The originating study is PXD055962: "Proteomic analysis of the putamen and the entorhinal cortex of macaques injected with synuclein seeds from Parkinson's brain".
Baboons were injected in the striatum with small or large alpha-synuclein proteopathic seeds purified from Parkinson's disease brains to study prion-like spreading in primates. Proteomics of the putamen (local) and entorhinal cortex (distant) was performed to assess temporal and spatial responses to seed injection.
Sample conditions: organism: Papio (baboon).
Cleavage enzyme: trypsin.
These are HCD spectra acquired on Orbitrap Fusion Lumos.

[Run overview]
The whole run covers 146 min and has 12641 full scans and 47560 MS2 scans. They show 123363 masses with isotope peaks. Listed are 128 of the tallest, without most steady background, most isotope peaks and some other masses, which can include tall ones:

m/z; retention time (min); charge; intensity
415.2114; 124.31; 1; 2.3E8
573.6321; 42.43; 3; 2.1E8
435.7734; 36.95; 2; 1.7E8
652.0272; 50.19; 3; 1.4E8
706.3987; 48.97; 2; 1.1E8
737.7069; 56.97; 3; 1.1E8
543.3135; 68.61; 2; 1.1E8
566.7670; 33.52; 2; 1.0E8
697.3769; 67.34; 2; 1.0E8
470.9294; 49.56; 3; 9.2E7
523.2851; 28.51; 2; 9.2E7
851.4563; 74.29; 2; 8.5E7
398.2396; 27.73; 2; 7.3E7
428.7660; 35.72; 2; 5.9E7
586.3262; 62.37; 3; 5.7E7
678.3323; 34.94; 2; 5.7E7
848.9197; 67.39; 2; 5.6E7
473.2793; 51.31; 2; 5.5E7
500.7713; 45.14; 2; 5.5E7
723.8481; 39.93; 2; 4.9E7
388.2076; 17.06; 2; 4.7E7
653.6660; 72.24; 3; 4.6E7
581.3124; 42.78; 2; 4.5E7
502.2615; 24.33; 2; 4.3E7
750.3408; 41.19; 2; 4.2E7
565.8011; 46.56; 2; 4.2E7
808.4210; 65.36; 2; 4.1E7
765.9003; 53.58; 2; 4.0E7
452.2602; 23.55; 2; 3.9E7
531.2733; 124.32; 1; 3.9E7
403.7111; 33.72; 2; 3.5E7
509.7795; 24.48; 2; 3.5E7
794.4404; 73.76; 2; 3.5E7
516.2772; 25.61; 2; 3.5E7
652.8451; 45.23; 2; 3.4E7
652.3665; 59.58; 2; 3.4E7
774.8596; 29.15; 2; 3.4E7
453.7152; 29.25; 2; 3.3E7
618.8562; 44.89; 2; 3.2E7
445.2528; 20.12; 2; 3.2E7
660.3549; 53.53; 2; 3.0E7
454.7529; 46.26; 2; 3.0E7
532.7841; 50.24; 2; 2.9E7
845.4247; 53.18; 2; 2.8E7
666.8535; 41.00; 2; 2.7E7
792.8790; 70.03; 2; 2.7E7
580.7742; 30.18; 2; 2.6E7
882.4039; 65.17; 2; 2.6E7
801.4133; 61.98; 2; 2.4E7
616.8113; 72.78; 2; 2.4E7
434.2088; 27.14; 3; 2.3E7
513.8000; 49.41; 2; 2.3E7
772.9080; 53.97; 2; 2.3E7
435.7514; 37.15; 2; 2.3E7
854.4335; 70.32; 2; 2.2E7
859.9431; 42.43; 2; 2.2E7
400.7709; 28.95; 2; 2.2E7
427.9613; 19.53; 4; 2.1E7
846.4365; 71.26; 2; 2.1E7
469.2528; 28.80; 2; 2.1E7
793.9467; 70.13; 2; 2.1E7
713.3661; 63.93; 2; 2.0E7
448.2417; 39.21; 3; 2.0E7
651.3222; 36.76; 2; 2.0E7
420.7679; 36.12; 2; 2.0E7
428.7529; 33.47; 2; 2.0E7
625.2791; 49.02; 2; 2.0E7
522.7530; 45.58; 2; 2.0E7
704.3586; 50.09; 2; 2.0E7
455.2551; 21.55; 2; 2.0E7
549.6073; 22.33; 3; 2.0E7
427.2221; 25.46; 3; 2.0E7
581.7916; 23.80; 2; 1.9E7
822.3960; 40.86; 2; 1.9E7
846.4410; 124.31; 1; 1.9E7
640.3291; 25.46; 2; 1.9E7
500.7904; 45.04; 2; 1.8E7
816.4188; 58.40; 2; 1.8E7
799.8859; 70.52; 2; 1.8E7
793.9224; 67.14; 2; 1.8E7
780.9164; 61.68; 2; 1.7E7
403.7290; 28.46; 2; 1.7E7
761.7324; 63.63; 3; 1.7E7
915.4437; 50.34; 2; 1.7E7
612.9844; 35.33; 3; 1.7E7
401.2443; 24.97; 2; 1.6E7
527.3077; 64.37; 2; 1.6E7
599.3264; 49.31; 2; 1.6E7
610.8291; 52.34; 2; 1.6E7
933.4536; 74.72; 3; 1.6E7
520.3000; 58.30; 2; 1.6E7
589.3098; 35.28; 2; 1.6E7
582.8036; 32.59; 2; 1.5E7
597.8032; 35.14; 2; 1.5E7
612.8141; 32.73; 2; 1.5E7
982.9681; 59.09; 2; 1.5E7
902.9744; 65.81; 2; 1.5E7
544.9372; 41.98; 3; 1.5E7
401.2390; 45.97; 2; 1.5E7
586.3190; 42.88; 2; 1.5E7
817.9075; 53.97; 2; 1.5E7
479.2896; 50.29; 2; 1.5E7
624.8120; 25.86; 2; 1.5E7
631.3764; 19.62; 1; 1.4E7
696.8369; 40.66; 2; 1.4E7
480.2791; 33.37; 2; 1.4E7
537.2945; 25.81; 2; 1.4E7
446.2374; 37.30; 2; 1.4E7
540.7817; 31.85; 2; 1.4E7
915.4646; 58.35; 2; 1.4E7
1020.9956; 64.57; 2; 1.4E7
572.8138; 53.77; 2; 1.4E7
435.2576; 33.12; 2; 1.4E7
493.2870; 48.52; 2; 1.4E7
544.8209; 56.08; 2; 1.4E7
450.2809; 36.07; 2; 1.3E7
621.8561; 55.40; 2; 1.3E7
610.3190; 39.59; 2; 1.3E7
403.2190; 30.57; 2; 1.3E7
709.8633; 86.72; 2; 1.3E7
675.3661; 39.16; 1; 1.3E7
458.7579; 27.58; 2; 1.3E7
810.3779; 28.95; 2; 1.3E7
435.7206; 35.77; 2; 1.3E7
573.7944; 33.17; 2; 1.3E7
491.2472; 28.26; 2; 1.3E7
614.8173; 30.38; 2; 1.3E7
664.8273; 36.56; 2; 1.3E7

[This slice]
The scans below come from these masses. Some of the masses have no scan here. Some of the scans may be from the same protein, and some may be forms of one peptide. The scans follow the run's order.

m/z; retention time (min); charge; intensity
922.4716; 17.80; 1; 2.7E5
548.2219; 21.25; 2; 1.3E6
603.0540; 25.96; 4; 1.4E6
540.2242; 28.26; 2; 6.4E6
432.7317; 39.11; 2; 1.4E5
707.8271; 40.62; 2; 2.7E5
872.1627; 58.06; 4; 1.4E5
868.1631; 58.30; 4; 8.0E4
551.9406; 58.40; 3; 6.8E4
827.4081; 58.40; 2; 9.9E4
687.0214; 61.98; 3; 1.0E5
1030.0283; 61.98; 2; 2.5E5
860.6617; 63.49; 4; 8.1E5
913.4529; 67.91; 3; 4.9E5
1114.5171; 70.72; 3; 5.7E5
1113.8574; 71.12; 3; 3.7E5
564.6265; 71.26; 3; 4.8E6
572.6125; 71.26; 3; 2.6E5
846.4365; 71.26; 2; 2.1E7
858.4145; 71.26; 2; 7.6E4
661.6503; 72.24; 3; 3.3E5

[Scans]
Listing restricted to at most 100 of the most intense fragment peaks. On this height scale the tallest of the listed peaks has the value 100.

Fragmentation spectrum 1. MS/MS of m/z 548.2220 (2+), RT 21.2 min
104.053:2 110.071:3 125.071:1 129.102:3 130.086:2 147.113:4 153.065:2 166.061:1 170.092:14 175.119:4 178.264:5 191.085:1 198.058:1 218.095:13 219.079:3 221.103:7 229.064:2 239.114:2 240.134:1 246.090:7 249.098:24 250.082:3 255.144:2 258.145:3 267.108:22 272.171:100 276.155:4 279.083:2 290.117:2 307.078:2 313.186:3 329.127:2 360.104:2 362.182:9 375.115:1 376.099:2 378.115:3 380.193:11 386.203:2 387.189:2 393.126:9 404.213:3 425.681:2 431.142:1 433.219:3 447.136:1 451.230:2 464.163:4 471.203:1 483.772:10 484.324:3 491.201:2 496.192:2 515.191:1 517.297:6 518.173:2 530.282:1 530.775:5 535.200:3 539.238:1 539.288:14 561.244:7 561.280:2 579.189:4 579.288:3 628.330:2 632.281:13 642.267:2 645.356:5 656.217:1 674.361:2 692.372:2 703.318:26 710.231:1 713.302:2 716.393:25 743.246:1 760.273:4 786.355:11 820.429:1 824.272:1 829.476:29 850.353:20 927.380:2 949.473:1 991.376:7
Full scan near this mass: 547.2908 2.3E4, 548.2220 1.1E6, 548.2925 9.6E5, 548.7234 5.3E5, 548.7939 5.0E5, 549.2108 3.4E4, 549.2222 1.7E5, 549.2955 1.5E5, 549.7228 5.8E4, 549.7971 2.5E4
Peaks accounted for: nothing assigned
Shortlist: unassigned

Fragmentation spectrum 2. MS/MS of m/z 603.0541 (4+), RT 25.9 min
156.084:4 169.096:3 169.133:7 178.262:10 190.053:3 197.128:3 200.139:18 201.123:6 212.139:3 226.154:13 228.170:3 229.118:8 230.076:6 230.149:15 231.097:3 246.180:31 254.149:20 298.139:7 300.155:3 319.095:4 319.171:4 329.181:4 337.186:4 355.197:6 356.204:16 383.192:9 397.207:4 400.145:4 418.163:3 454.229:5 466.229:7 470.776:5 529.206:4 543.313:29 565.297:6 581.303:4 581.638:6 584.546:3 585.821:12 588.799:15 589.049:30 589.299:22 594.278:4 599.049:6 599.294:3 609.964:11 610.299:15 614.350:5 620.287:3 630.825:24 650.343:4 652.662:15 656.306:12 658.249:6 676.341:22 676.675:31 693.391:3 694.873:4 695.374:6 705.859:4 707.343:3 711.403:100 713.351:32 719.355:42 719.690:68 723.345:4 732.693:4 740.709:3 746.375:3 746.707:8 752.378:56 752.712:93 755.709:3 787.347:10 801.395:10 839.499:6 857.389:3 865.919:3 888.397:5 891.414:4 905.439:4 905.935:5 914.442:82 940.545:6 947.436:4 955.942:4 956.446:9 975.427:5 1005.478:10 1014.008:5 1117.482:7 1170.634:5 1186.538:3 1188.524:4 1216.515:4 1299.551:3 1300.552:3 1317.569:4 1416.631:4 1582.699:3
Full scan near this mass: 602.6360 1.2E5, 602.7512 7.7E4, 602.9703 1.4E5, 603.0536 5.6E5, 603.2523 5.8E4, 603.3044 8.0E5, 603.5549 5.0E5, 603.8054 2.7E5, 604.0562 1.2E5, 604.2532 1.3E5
Peaks accounted for:
* 620.287 = y10++
* 1170.634 = b10+
* 585.821 = b10++
* 650.343 = b11++
Shortlist:
  DDEILKVQTKEDGDVFMWLK (40%)
  something unlisted (60%)
Likely interfering peptide: DNSTMGYM[+15.9949]AAK (2+, m/z 602.75): b2+ 230.076, y6+ 656.306, y7+ 787.347, y8+ 888.397, y9+ 975.427

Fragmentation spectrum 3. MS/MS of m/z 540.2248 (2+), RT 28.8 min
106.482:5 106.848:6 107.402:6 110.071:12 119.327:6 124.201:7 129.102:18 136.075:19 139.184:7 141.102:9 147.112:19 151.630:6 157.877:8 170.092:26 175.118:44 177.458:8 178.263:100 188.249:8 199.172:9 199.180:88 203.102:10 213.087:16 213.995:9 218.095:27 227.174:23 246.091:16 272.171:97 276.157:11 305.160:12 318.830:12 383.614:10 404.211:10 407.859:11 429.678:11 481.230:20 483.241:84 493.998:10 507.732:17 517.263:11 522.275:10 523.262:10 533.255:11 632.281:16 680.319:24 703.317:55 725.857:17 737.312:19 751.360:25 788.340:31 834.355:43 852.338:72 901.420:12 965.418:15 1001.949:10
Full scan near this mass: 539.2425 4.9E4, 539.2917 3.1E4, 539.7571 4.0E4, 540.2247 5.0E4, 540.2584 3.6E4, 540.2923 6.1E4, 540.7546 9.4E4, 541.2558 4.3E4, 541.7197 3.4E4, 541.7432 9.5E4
Peaks accounted for: nothing assigned
Shortlist: none found

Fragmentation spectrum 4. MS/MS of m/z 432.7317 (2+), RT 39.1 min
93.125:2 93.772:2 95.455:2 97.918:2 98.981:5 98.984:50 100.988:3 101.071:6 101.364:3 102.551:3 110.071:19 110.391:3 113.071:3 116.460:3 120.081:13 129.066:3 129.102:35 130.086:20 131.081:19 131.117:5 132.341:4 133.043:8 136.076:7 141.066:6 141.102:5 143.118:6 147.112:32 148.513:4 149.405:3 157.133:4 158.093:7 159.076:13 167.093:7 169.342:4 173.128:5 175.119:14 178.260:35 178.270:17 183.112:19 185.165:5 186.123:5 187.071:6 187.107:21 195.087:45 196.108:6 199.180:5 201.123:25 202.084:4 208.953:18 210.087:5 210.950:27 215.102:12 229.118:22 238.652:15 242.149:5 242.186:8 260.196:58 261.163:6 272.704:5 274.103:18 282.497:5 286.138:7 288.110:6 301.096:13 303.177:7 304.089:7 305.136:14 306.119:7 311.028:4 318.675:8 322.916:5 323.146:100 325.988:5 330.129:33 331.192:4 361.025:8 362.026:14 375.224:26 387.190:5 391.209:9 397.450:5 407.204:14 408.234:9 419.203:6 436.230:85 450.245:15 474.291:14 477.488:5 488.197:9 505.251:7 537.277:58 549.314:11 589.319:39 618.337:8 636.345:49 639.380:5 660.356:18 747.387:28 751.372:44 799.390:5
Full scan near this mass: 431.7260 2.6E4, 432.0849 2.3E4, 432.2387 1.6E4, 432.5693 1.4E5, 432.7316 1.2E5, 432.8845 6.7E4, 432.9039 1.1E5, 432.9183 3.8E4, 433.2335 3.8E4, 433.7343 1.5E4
Peaks accounted for:
* 175.119 = y1+
* 303.177 = y2+
* 450.245 = y3+
* 537.277 = y4+
* 636.345 = y5+
* 318.675 = y5++
* 751.372 = y6+
* 229.118 = b2+
* 158.093 = y1-NH3+
* 618.337 = y5-H2O+
* 201.123 = a2+
* 101.071 = imm(Q)
* 120.081 = imm(F)
Shortlist:
  LDVSFQR (99%)
Likely interfering peptide: GHQLLSADVDIK (3+, m/z 432.57): y1+ 147.112, b2+ 195.087, y2+ 260.196, b3+ 323.146, y3+ 375.224, b4+ 436.230, y4+ 474.291, b5+ 549.314, y5+ 589.319, y6+ 660.356, y7+ 747.387

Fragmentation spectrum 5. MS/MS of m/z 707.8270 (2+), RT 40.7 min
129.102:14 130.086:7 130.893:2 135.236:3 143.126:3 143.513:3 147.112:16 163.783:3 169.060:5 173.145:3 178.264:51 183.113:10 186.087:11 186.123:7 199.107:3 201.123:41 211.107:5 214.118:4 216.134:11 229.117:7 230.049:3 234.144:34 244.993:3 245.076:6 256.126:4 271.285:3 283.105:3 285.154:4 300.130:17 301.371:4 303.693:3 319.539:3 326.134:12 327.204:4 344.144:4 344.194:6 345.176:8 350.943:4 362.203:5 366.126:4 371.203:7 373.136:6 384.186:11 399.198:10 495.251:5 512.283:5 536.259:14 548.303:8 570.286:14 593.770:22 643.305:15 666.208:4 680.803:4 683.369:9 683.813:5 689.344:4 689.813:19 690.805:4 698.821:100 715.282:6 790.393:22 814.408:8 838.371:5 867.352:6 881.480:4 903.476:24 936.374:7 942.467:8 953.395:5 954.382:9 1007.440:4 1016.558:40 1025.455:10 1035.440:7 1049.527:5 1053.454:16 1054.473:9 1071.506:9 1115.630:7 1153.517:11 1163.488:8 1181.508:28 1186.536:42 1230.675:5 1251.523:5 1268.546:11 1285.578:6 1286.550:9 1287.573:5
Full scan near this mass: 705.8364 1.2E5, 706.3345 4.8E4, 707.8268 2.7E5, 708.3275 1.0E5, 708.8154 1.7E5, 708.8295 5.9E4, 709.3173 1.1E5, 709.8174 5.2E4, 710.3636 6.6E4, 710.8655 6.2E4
Peaks accounted for: nothing assigned
Shortlist: no confident match

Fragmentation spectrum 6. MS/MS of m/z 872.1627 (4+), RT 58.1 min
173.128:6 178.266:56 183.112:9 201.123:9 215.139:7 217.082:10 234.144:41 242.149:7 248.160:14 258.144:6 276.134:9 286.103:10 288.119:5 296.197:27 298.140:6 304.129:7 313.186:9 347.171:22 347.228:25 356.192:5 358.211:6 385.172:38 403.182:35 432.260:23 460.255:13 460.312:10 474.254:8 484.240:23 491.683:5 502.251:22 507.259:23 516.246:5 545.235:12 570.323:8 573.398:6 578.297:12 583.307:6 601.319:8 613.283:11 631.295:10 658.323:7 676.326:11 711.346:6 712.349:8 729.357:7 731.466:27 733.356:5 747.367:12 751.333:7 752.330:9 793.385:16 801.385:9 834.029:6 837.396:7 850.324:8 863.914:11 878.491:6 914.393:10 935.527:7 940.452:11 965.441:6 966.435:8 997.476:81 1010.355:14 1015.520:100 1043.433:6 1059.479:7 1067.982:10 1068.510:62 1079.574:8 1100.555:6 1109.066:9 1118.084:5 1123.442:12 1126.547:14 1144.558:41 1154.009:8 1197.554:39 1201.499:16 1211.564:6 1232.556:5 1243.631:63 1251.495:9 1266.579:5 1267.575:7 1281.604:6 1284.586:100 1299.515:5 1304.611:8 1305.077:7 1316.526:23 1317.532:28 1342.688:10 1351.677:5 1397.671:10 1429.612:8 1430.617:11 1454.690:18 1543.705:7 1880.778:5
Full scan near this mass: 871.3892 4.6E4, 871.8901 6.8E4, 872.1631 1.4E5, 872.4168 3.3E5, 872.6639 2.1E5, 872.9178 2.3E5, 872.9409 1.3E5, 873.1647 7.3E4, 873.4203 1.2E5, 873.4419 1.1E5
Peaks accounted for: nothing assigned
Shortlist: no reliable match

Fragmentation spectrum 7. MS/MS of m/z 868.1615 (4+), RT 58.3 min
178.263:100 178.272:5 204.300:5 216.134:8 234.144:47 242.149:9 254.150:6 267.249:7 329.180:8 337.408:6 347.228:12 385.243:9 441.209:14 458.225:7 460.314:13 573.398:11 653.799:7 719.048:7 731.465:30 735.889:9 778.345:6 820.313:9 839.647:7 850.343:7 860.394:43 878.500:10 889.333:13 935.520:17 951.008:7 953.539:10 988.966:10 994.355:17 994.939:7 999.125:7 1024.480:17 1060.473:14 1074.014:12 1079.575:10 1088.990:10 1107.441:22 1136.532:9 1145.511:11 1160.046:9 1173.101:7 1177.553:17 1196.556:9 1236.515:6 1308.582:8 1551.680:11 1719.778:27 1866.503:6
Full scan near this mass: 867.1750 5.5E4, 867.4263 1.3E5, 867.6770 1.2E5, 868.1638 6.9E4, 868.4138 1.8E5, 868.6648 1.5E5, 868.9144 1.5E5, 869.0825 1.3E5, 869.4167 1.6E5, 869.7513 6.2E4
Peaks accounted for:
* 234.144 = y2+
* 347.228 = y3+
* 460.314 = y4+
* 573.398 = y5+
* 731.465 = y7+
* 878.500 = y8+
* 935.520 = y9+
* 1079.575 = y11+
* 329.180 = b3+
* 458.225 = b4+
* 820.313 = b7+
* 994.355 = b8+
* 1107.441 = b9+
* 1145.511 = b21++
* 216.134 = y2-H2O+
* 1173.101 = y24-H2O++
* 385.243 = int. GTLL
Shortlist:
  KEAESC[+57.0215]DC[+71.0371]LQGFQLTHSLGGGTGSGM[+15.9949]GTLLISK (20%)
  KEAESC[+57.0215]DC[+71.0371]LQGFQLTHSLGGGTGSGM[+15.9949]GTLLLSK (20%)
  something unlisted (60%)
I/L variants: identical fragment masses.

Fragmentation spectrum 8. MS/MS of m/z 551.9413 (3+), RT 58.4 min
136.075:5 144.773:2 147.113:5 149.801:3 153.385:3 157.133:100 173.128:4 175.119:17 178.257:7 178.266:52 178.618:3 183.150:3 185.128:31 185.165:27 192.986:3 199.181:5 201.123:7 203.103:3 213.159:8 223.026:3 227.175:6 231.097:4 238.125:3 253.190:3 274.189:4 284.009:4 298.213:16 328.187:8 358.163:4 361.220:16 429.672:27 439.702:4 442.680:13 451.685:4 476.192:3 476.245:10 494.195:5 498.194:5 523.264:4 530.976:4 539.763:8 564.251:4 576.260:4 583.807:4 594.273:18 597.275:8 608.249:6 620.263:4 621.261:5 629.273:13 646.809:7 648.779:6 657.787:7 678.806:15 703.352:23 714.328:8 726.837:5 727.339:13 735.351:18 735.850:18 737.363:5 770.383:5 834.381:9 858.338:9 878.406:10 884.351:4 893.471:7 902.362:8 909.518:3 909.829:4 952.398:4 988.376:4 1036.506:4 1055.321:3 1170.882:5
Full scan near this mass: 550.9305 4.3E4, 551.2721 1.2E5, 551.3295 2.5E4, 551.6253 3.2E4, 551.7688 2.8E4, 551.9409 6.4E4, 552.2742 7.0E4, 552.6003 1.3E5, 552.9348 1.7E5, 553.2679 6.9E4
Peaks accounted for:
* 175.119 = y1+
* 274.189 = y2+
* 361.220 = y3+
* 476.245 = y4+
* 878.406 = y8+
* 439.702 = y8++
* 629.273 = y11++
* 678.806 = y12++
* 735.351 = y13++
* 185.128 = b2+
* 298.213 = b3+
* 597.275 = y11-CH4SO++
* 620.263 = y11-H2O++
* 646.809 = y12-CH4SO++
* 703.352 = y13-CH4SO++
* 726.837 = y13-NH3++
* 157.133 = a2+
* 735.850 = y13++ 13C
Shortlist:
  AILVDLEPGTM[+15.9949]DSVR with a sodium ion in place of a proton (+21.982 Da); the site is not settled (90%)

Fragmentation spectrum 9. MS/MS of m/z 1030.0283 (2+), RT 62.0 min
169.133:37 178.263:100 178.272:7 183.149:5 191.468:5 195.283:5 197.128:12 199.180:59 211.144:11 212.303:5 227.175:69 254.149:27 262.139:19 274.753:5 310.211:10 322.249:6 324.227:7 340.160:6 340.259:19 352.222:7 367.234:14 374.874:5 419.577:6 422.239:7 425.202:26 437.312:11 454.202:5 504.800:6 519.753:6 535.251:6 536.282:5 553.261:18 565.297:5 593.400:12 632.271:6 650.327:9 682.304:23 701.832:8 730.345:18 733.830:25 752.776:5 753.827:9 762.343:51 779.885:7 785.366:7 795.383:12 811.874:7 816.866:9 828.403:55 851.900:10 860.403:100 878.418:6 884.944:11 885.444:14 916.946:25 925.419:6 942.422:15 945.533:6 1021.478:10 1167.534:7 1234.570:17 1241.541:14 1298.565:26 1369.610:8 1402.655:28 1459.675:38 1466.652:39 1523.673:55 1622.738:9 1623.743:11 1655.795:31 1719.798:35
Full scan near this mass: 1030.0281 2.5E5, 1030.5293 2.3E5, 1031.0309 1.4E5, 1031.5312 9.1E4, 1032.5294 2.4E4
Peaks accounted for:
* 262.139 = y2+
* 425.202 = y3+
* 553.261 = y4+
* 682.304 = y5+
* 795.383 = y6+
* 942.422 = y7+
* 1241.541 = y10+
* 1298.565 = y11+
* 1369.610 = y12+
* 1466.652 = y13+
* 733.830 = y13++
* 1523.673 = y14+
* 762.343 = y14++
* 1622.738 = y15+
* 811.874 = y15++
* 1719.798 = y16+
* 860.403 = y16++
* 916.946 = y17++
* 227.175 = b2+
* 340.259 = b3+
* 437.312 = b4+
* 593.400 = b6+
* 535.251 = y4-H2O+
* 878.418 = y7-CH4SO+
* 1234.570 = y11-CH4SO+
* 1402.655 = y13-CH4SO+
* 701.832 = y13-CH4SO++
* 1459.675 = y14-CH4SO+
* 730.345 = y14-CH4SO++
* 753.827 = y14-NH3++
* 1655.795 = y16-CH4SO+
* 828.403 = y16-CH4SO++
* 884.944 = y17-CH4SO++
* 322.249 = b3-H2O+
* 199.180 = a2+
* 169.133 = int. PV-CO
* 183.149 = int. LP-CO
* 197.128 = int. PV
* 211.144 = int. LP
* 254.149 = int. PVG
* 310.211 = int. LPV
* 324.227 = int. ILP
* 367.234 = int. LPVG
* 422.239 = int. PVGPA
* 885.444 = y17-CH4SO++ 13C
* 1623.743 = y15+ 13C
Shortlist:
  LILPVGPAGGNQM[+15.9949]LEQYDK (99%)

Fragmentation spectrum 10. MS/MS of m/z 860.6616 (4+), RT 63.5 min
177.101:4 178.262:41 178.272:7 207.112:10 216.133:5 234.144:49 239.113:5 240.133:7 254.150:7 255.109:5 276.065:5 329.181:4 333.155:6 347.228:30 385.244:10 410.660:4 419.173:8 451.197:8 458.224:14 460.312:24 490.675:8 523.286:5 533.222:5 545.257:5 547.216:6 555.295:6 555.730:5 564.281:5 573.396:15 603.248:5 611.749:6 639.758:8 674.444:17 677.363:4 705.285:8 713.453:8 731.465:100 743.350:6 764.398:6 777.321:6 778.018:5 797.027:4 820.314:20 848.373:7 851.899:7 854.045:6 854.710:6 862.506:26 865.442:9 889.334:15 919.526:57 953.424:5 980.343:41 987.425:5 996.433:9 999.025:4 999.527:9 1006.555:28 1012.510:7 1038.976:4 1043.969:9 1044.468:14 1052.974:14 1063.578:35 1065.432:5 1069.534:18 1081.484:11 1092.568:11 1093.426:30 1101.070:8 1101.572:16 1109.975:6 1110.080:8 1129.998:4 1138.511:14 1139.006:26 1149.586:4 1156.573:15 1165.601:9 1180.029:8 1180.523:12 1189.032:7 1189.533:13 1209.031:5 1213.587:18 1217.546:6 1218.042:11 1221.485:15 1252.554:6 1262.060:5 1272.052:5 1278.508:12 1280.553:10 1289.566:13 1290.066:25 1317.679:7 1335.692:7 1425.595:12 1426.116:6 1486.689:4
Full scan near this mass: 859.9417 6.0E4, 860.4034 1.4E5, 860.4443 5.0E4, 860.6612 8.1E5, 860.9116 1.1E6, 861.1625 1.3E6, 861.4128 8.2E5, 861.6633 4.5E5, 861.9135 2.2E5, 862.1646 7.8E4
Peaks accounted for:
* 234.144 = y2+
* 347.228 = y3+
* 460.312 = y4+
* 573.396 = y5+
* 674.444 = y6+
* 731.465 = y7+
* 862.506 = y8+
* 919.526 = y9+
* 1006.555 = y10+
* 1063.578 = y11+
* 1335.692 = y15+
* 1110.080 = y23++
* 329.181 = b3+
* 458.224 = b4+
* 545.257 = b5+
* 705.285 = b6+
* 820.314 = b7+
* 410.660 = b7++
* 980.343 = b8+
* 490.675 = b8++
* 1093.426 = b9+
* 547.216 = b9++
* 1221.485 = b10+
* 1278.508 = b11+
* 639.758 = b11++
* 777.321 = b13++
* 996.433 = b17++
* 1052.974 = b18++
* 1081.484 = b19++
* 1138.511 = b21++
* 1189.032 = b22++
* 1217.546 = b23++
* 1289.566 = b25++
* 216.133 = y2-H2O+
* 713.453 = y7-H2O+
* 523.286 = y11-H2O++
* 1317.679 = y15-H2O+
* 999.025 = y21-H2O++
* 999.527 = y21-NH3++
* 1101.070 = y23-H2O++
* 1101.572 = y23-NH3++
* 1165.601 = y24-NH3++
* 240.133 = b2-H2O+
* 987.425 = b17-H2O++
* 1043.969 = b18-H2O++
* 1044.468 = b18-NH3++
* 1129.998 = b21-NH3++
* 1180.029 = b22-H2O++
* 1180.523 = b22-NH3++
* 1209.031 = b23-NH3++
* 1252.554 = b24-NH3++
* 1280.553 = b25-H2O++
* 1065.432 = a9+
* 239.113 = int. TH
* 276.065 = int. C[+57.0215]D
* 333.155 = int. QGF
* 385.244 = int. GTLL
* 1139.006 = b21++ 13C
* 1189.533 = b22++ 13C
* 1218.042 = b23++ 13C
* 1290.066 = b25++ 13C
Shortlist:
  KEAESC[+57.0215]DC[+57.0215]LQGFQLTHSLGGGTGSGMGTLLISK (70%)
  KEAESC[+57.0215]DC[+57.0215]LQGFQLTHSLGGGTGSGMGTLLLSK (30%)
I/L variants: identical fragment masses.

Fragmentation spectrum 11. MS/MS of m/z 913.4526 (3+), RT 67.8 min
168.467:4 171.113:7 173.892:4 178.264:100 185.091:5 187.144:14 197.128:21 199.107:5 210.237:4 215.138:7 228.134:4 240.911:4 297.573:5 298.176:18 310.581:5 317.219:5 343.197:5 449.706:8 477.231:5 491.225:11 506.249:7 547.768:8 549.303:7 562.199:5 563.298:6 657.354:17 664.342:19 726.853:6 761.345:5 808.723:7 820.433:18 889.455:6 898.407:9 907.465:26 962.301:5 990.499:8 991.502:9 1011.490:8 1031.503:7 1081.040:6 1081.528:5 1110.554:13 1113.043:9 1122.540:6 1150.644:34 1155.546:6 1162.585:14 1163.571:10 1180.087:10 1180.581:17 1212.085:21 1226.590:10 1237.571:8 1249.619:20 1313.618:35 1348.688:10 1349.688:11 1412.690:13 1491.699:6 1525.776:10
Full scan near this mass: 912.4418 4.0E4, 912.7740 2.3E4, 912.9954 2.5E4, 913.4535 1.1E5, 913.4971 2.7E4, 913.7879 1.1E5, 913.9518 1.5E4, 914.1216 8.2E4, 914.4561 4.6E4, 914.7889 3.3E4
Peaks accounted for:
* 563.298 = y4+
* 664.342 = y5+
* 820.433 = y7+
* 907.465 = y8+
* 1155.546 = y10+
* 1226.590 = y11+
* 1313.618 = y12+
* 1412.690 = y13+
* 1525.776 = y14+
* 1031.503 = y19++
* 1113.043 = y20++
* 1163.571 = y21++
* 1212.085 = y22++
* 215.138 = b2+
* 889.455 = y8-H2O+
* 990.499 = y9-CH4SO+
* 1162.585 = y11-CH4SO+
* 1249.619 = y12-CH4SO+
* 1348.688 = y13-CH4SO+
* 1081.040 = y20-CH4SO++
* 1180.087 = y22-CH4SO++
* 197.128 = b2-H2O+
* 298.176 = b3-H2O+
* 187.144 = a2+
* 991.502 = y9-CH4SO+ 13C
* 1180.581 = y22-CH4SO++ 13C
* 1349.688 = y13-CH4SO+ 13C
Shortlist:
  LTTPTYGDLNHLVSATM[+15.9949]SGVTTC[+57.0215]LR[+14.0157] (85%)
  something unlisted (15%)

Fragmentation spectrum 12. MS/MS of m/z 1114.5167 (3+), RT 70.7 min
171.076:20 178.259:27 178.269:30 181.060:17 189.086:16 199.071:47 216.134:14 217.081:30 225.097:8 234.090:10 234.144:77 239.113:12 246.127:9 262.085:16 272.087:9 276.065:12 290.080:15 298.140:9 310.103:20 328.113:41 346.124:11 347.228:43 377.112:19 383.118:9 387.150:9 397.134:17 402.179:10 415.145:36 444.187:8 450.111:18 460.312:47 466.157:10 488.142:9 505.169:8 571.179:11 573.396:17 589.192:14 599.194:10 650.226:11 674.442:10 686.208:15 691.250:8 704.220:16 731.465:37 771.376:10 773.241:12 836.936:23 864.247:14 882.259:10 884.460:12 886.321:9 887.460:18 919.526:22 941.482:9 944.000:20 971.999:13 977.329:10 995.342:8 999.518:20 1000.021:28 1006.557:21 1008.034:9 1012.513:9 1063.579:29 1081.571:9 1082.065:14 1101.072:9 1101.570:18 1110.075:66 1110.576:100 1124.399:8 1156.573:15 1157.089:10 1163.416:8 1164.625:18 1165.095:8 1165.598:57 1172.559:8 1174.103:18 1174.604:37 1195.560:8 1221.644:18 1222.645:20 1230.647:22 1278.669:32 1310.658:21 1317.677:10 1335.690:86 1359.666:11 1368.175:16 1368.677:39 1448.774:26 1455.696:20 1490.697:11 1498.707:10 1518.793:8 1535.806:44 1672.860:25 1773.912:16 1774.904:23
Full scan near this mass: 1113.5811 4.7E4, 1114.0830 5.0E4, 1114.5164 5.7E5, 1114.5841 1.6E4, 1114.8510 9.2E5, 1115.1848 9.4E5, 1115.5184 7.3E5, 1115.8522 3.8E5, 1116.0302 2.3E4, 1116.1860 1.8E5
Peaks accounted for: nothing assigned
Shortlist: unknown

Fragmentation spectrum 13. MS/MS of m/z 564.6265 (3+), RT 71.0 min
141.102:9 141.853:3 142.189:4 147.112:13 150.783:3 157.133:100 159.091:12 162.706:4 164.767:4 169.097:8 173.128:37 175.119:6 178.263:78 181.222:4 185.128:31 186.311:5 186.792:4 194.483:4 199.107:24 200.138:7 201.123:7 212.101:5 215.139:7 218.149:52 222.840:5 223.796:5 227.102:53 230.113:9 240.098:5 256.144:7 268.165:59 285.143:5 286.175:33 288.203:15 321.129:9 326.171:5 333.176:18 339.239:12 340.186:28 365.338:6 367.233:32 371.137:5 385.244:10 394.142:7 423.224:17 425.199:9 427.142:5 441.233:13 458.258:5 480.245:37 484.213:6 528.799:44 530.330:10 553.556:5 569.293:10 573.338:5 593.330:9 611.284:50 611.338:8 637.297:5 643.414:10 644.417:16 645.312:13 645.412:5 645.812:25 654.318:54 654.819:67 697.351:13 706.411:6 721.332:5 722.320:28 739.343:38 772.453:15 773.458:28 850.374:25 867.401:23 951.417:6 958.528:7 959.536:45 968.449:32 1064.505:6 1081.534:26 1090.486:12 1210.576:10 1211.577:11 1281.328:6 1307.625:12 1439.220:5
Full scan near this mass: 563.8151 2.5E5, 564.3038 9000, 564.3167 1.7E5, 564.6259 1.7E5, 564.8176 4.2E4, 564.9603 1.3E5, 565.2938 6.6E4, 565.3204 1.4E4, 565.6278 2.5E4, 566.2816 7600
Peaks accounted for:
* 147.112 = y1+
* 218.149 = y2+
* 333.176 = y3+
* 480.245 = y4+
* 611.284 = y5+
* 739.343 = y6+
* 867.401 = y7+
* 968.449 = y8+
* 1081.534 = y9+
* 1210.576 = y10+
* 1307.625 = y11+
* 654.318 = y11++
* 185.128 = b2+
* 286.175 = b3+
* 385.244 = b4+
* 611.338 = b6+
* 200.138 = y2-H2O+
* 201.123 = y2-NH3+
* 721.332 = y6-H2O+
* 722.320 = y6-NH3+
* 850.374 = y7-NH3+
* 425.199 = y7-H2O++
* 951.417 = y8-NH3+
* 1064.505 = y9-NH3+
* 645.312 = y11-H2O++
* 268.165 = b3-H2O+
* 367.233 = b4-H2O+
* 593.330 = b6-H2O+
* 706.411 = b7-H2O+
* 157.133 = a2+
* 199.107 = int. PE-CO
* 212.101 = int. TQ-H2O
* 215.139 = int. LT
* 227.102 = int. PE
* 230.113 = int. TQ
* 326.171 = int. VPE
* 340.186 = int. PEL
* 394.142 = int. MFD
* 441.233 = int. PELT
* 569.293 = int. PELTQ
* 697.351 = int. PELTQQ
* 654.819 = y11++ 13C
* 1211.577 = y10+ 13C
Shortlist:
  ALTVPELTQQMFDAK (99%)
Likely interfering peptide: APWELLELR (2+, m/z 563.81): b2+ 169.097, y1+ 175.119, y2+ 288.203, y4+ 530.330, y5+ 643.414, y6+ 772.453, y7+ 958.528

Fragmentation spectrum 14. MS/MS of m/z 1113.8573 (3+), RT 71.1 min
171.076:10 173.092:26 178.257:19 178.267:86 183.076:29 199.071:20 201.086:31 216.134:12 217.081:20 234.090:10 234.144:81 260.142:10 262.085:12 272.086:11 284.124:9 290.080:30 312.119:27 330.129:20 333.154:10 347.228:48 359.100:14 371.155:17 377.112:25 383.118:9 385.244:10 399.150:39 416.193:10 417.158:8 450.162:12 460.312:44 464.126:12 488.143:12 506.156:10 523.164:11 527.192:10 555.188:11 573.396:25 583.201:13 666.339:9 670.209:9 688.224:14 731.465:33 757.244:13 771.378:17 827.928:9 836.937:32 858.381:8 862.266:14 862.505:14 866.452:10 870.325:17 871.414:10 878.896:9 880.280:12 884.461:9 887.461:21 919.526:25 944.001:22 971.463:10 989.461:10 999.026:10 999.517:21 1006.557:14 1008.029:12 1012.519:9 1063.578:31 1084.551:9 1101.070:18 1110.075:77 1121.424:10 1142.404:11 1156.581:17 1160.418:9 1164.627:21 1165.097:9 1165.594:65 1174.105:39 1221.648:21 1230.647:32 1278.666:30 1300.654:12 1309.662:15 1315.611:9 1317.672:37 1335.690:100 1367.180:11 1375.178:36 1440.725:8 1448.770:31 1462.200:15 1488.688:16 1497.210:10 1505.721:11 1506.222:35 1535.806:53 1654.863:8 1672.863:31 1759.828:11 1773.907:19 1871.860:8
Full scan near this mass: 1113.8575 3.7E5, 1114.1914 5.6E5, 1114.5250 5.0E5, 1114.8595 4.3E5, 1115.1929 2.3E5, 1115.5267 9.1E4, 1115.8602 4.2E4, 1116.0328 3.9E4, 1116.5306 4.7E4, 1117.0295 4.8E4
Peaks accounted for:
* 234.144 = y2+
* 347.228 = y3+
* 460.312 = y4+
* 573.396 = y5+
* 731.465 = y7+
* 862.505 = y8+
* 919.526 = y9+
* 1006.557 = y10+
* 1063.578 = y11+
* 1164.627 = y12+
* 1221.648 = y13+
* 1278.666 = y14+
* 1335.690 = y15+
* 1448.770 = y16+
* 1535.806 = y17+
* 1672.863 = y18+
* 836.937 = y18++
* 1773.907 = y19+
* 887.461 = y19++
* 944.001 = y20++
* 1008.029 = y21++
* 1110.075 = y23++
* 1174.105 = y24++
* 1230.647 = y25++
* 201.086 = b2+
* 330.129 = b3+
* 417.158 = b4+
* 216.134 = y2-H2O+
* 1317.672 = y15-H2O+
* 1654.863 = y18-H2O+
* 827.928 = y18-H2O++
* 999.026 = y21-H2O++
* 999.517 = y21-NH3++
* 1101.070 = y23-H2O++
* 1165.097 = y24-H2O++
* 1165.594 = y24-NH3++
* 183.076 = b2-H2O+
* 312.119 = b3-H2O+
* 399.150 = b4-H2O+
* 173.092 = a2+
* 199.071 = int. ES-H2O
* 217.081 = int. ES
* 333.154 = int. QGF
* 359.100 = int. ESC[+57.0215]-H2O
* 377.112 = int. ESC[+57.0215]
* 385.244 = int. GTLL
Shortlist:
  EAESC[+57.0215]DWLQGFQLTHSLGGGTGSGMGTLLLSK selected as M+2 (80%)
  EAESC[+57.0215]DWLQ[+0.9840]GFQLTHSLGGGTGSGMGTLLLSK selected as M+1 (10%)
A deamidated peptide is hard to tell from a heavier isotope of the unmodified one.

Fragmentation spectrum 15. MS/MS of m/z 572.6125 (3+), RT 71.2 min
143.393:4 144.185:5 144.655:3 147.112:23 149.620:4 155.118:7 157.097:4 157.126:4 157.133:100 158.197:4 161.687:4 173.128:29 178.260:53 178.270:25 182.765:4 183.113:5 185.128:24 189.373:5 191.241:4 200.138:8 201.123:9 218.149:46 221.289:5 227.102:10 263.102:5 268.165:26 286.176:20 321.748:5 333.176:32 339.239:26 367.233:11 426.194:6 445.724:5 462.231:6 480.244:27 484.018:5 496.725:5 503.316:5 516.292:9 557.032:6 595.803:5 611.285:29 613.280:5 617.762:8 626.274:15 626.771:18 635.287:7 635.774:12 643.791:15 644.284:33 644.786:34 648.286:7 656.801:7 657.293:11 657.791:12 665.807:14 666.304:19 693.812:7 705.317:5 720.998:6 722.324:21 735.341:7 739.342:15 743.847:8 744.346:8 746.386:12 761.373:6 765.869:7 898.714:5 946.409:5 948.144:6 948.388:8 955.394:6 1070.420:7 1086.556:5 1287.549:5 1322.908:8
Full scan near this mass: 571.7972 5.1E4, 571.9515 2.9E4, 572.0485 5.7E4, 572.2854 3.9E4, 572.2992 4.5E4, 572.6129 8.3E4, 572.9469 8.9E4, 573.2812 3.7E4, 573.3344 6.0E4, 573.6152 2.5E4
Compared with scan 13, this peptide measures about 23.96 Da heavier. The peaks in common include scan 13's b2+, b3+, y1+, y2+, y3+, y4+, y5+ and y6+.
Peaks accounted for:
* 147.112 = y1+
* 218.149 = y2+
* 333.176 = y3+
* 480.244 = y4+
* 611.285 = y5+
* 739.342 = y6+
* 185.128 = b2+
* 286.176 = b3+
* 200.138 = y2-H2O+
* 201.123 = y2-NH3+
* 462.231 = y4-H2O+
* 657.293 = y11-H2O++
* 268.165 = b3-H2O+
* 367.233 = b4-H2O+
* 157.133 = a2+
* 263.102 = int. FD
* 657.791 = y11-H2O++ 13C
Shortlist:
  ALTVPELTQQMFDAK, carrying an aluminium ion in place of three protons (+23.958 Da) at an undetermined site (90%)

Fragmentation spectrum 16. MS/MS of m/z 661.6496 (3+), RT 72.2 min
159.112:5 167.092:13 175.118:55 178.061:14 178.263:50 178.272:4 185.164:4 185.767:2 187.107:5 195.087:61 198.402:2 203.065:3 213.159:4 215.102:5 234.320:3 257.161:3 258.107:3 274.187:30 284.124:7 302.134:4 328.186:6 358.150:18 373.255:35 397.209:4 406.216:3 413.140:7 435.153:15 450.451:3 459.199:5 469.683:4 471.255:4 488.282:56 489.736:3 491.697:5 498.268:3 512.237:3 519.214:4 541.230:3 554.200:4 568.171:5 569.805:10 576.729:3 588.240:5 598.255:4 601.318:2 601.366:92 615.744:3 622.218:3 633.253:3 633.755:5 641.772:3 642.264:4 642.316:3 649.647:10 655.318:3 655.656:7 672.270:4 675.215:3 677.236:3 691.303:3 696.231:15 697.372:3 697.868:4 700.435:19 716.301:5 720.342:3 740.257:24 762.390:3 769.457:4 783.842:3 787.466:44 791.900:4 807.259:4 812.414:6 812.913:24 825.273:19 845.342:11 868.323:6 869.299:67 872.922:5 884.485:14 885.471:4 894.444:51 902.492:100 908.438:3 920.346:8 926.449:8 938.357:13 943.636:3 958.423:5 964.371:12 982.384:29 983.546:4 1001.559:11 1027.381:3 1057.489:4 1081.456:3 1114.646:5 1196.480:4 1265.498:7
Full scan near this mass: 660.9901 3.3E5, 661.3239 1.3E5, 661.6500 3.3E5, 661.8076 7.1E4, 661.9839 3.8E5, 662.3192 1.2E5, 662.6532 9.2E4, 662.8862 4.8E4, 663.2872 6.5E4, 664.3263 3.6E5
Peaks accounted for:
* 175.118 = y1+
* 274.187 = y2+
* 373.255 = y3+
* 488.282 = y4+
* 601.366 = y5+
* 700.435 = y6+
* 787.466 = y7+
* 902.492 = y8+
* 1001.559 = y9+
* 1114.646 = y10+
* 195.087 = b2+
* 358.150 = b3+
* 459.199 = b4+
* 588.240 = b5+
* 716.301 = b7+
* 869.299 = b8+
* 435.153 = b8++
* 982.384 = b9+
* 491.697 = b9++
* 1081.456 = b10+
* 541.230 = b10++
* 1196.480 = b11+
* 642.264 = b12++
* 257.161 = y2-NH3+
* 471.255 = y4-NH3+
* 769.457 = y7-H2O+
* 884.485 = y8-H2O+
* 885.471 = y8-NH3+
* 983.546 = y9-H2O+
* 964.371 = b9-H2O+
* 1265.498 = b12-H2O+
* 633.253 = b12-H2O++
* 167.092 = a2+
* 159.112 = int. SV-CO
* 185.164 = int. LV-CO
* 187.107 = int. SV
* 203.065 = int. DS
* 213.159 = int. LV
* 215.102 = int. VD
* 258.107 = int. EGA
* 284.124 = int. VDS-H2O
* 302.134 = int. VDS
* 328.186 = int. LVD
Shortlist:
  GHYTEGAELVDSVLDVVR and an aluminium ion in place of three protons (+23.958 Da), position not fixed by the fragments (90%)

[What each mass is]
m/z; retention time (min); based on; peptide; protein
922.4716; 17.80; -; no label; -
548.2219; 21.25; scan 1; no label; -
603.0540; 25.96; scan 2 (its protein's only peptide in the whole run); DDEILKVQTKEDGDVFMWLK (only a guess); SEL1L3, if the peptide is right (rests on one peptide)
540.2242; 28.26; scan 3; no label; -
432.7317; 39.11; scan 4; LDVSFQR; GDPD1
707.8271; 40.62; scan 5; no label; -
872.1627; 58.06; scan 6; no label; -
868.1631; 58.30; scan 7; KEAESC[+57.0215]DC[+71.0371]LQGFQLTHSLGGGTGSGM[+15.9949]GTLLISK (only a guess); TUBB4B, if the peptide is right
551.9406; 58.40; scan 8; AILVDLEPGTM[+15.9949]DSVR + a sodium ion in place of a proton (+21.982 Da) (site open); a variant or close relative of TUBB4B
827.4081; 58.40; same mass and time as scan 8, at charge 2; AILVDLEPGTM[+15.9949]DSVR with a sodium ion in place of a proton (+21.982 Da); the site is not settled; a variant or close relative of TUBB4B
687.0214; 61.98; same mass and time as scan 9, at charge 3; LILPVGPAGGNQM[+15.9949]LEQYDK; PCMT1
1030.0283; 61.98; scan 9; LILPVGPAGGNQM[+15.9949]LEQYDK; PCMT1
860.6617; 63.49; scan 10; KEAESC[+57.0215]DC[+57.0215]LQGFQLTHSLGGGTGSGMGTLLISK (I or L uncertain); TUBB4B
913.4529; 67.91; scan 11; LTTPTYGDLNHLVSATM[+15.9949]SGVTTC[+57.0215]LR[+14.0157]; TUBB4B
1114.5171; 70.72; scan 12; no label; -
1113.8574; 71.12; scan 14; EAESC[+57.0215]DWLQGFQLTHSLGGGTGSGMGTLLLSK selected as M+2 (uncertain); a variant or close relative of TUBB4B
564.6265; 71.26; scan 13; ALTVPELTQQMFDAK; TUBB4B
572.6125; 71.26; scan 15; ALTVPELTQQMFDAK with an aluminium ion in place of three protons (+23.958 Da); the site is not settled; TUBB4B
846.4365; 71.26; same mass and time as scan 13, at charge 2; ALTVPELTQQMFDAK; TUBB4B
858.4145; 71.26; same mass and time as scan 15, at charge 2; ALTVPELTQQMFDAK plus an aluminium ion in place of three protons (+23.958 Da), site not determined; TUBB4B
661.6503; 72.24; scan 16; GHYTEGAELVDSVLDVVR and an aluminium ion in place of three protons (+23.958 Da), position not fixed by the fragments; TUBB4B

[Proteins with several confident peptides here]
- Scans 8, 10, 11, 13, 14, 15 and 16: 6 peptides of Tubulin beta chain (TUBB4B, A0A2I3LVF9, Papio anubis) or of its close relatives. Scan 7 may belong here too.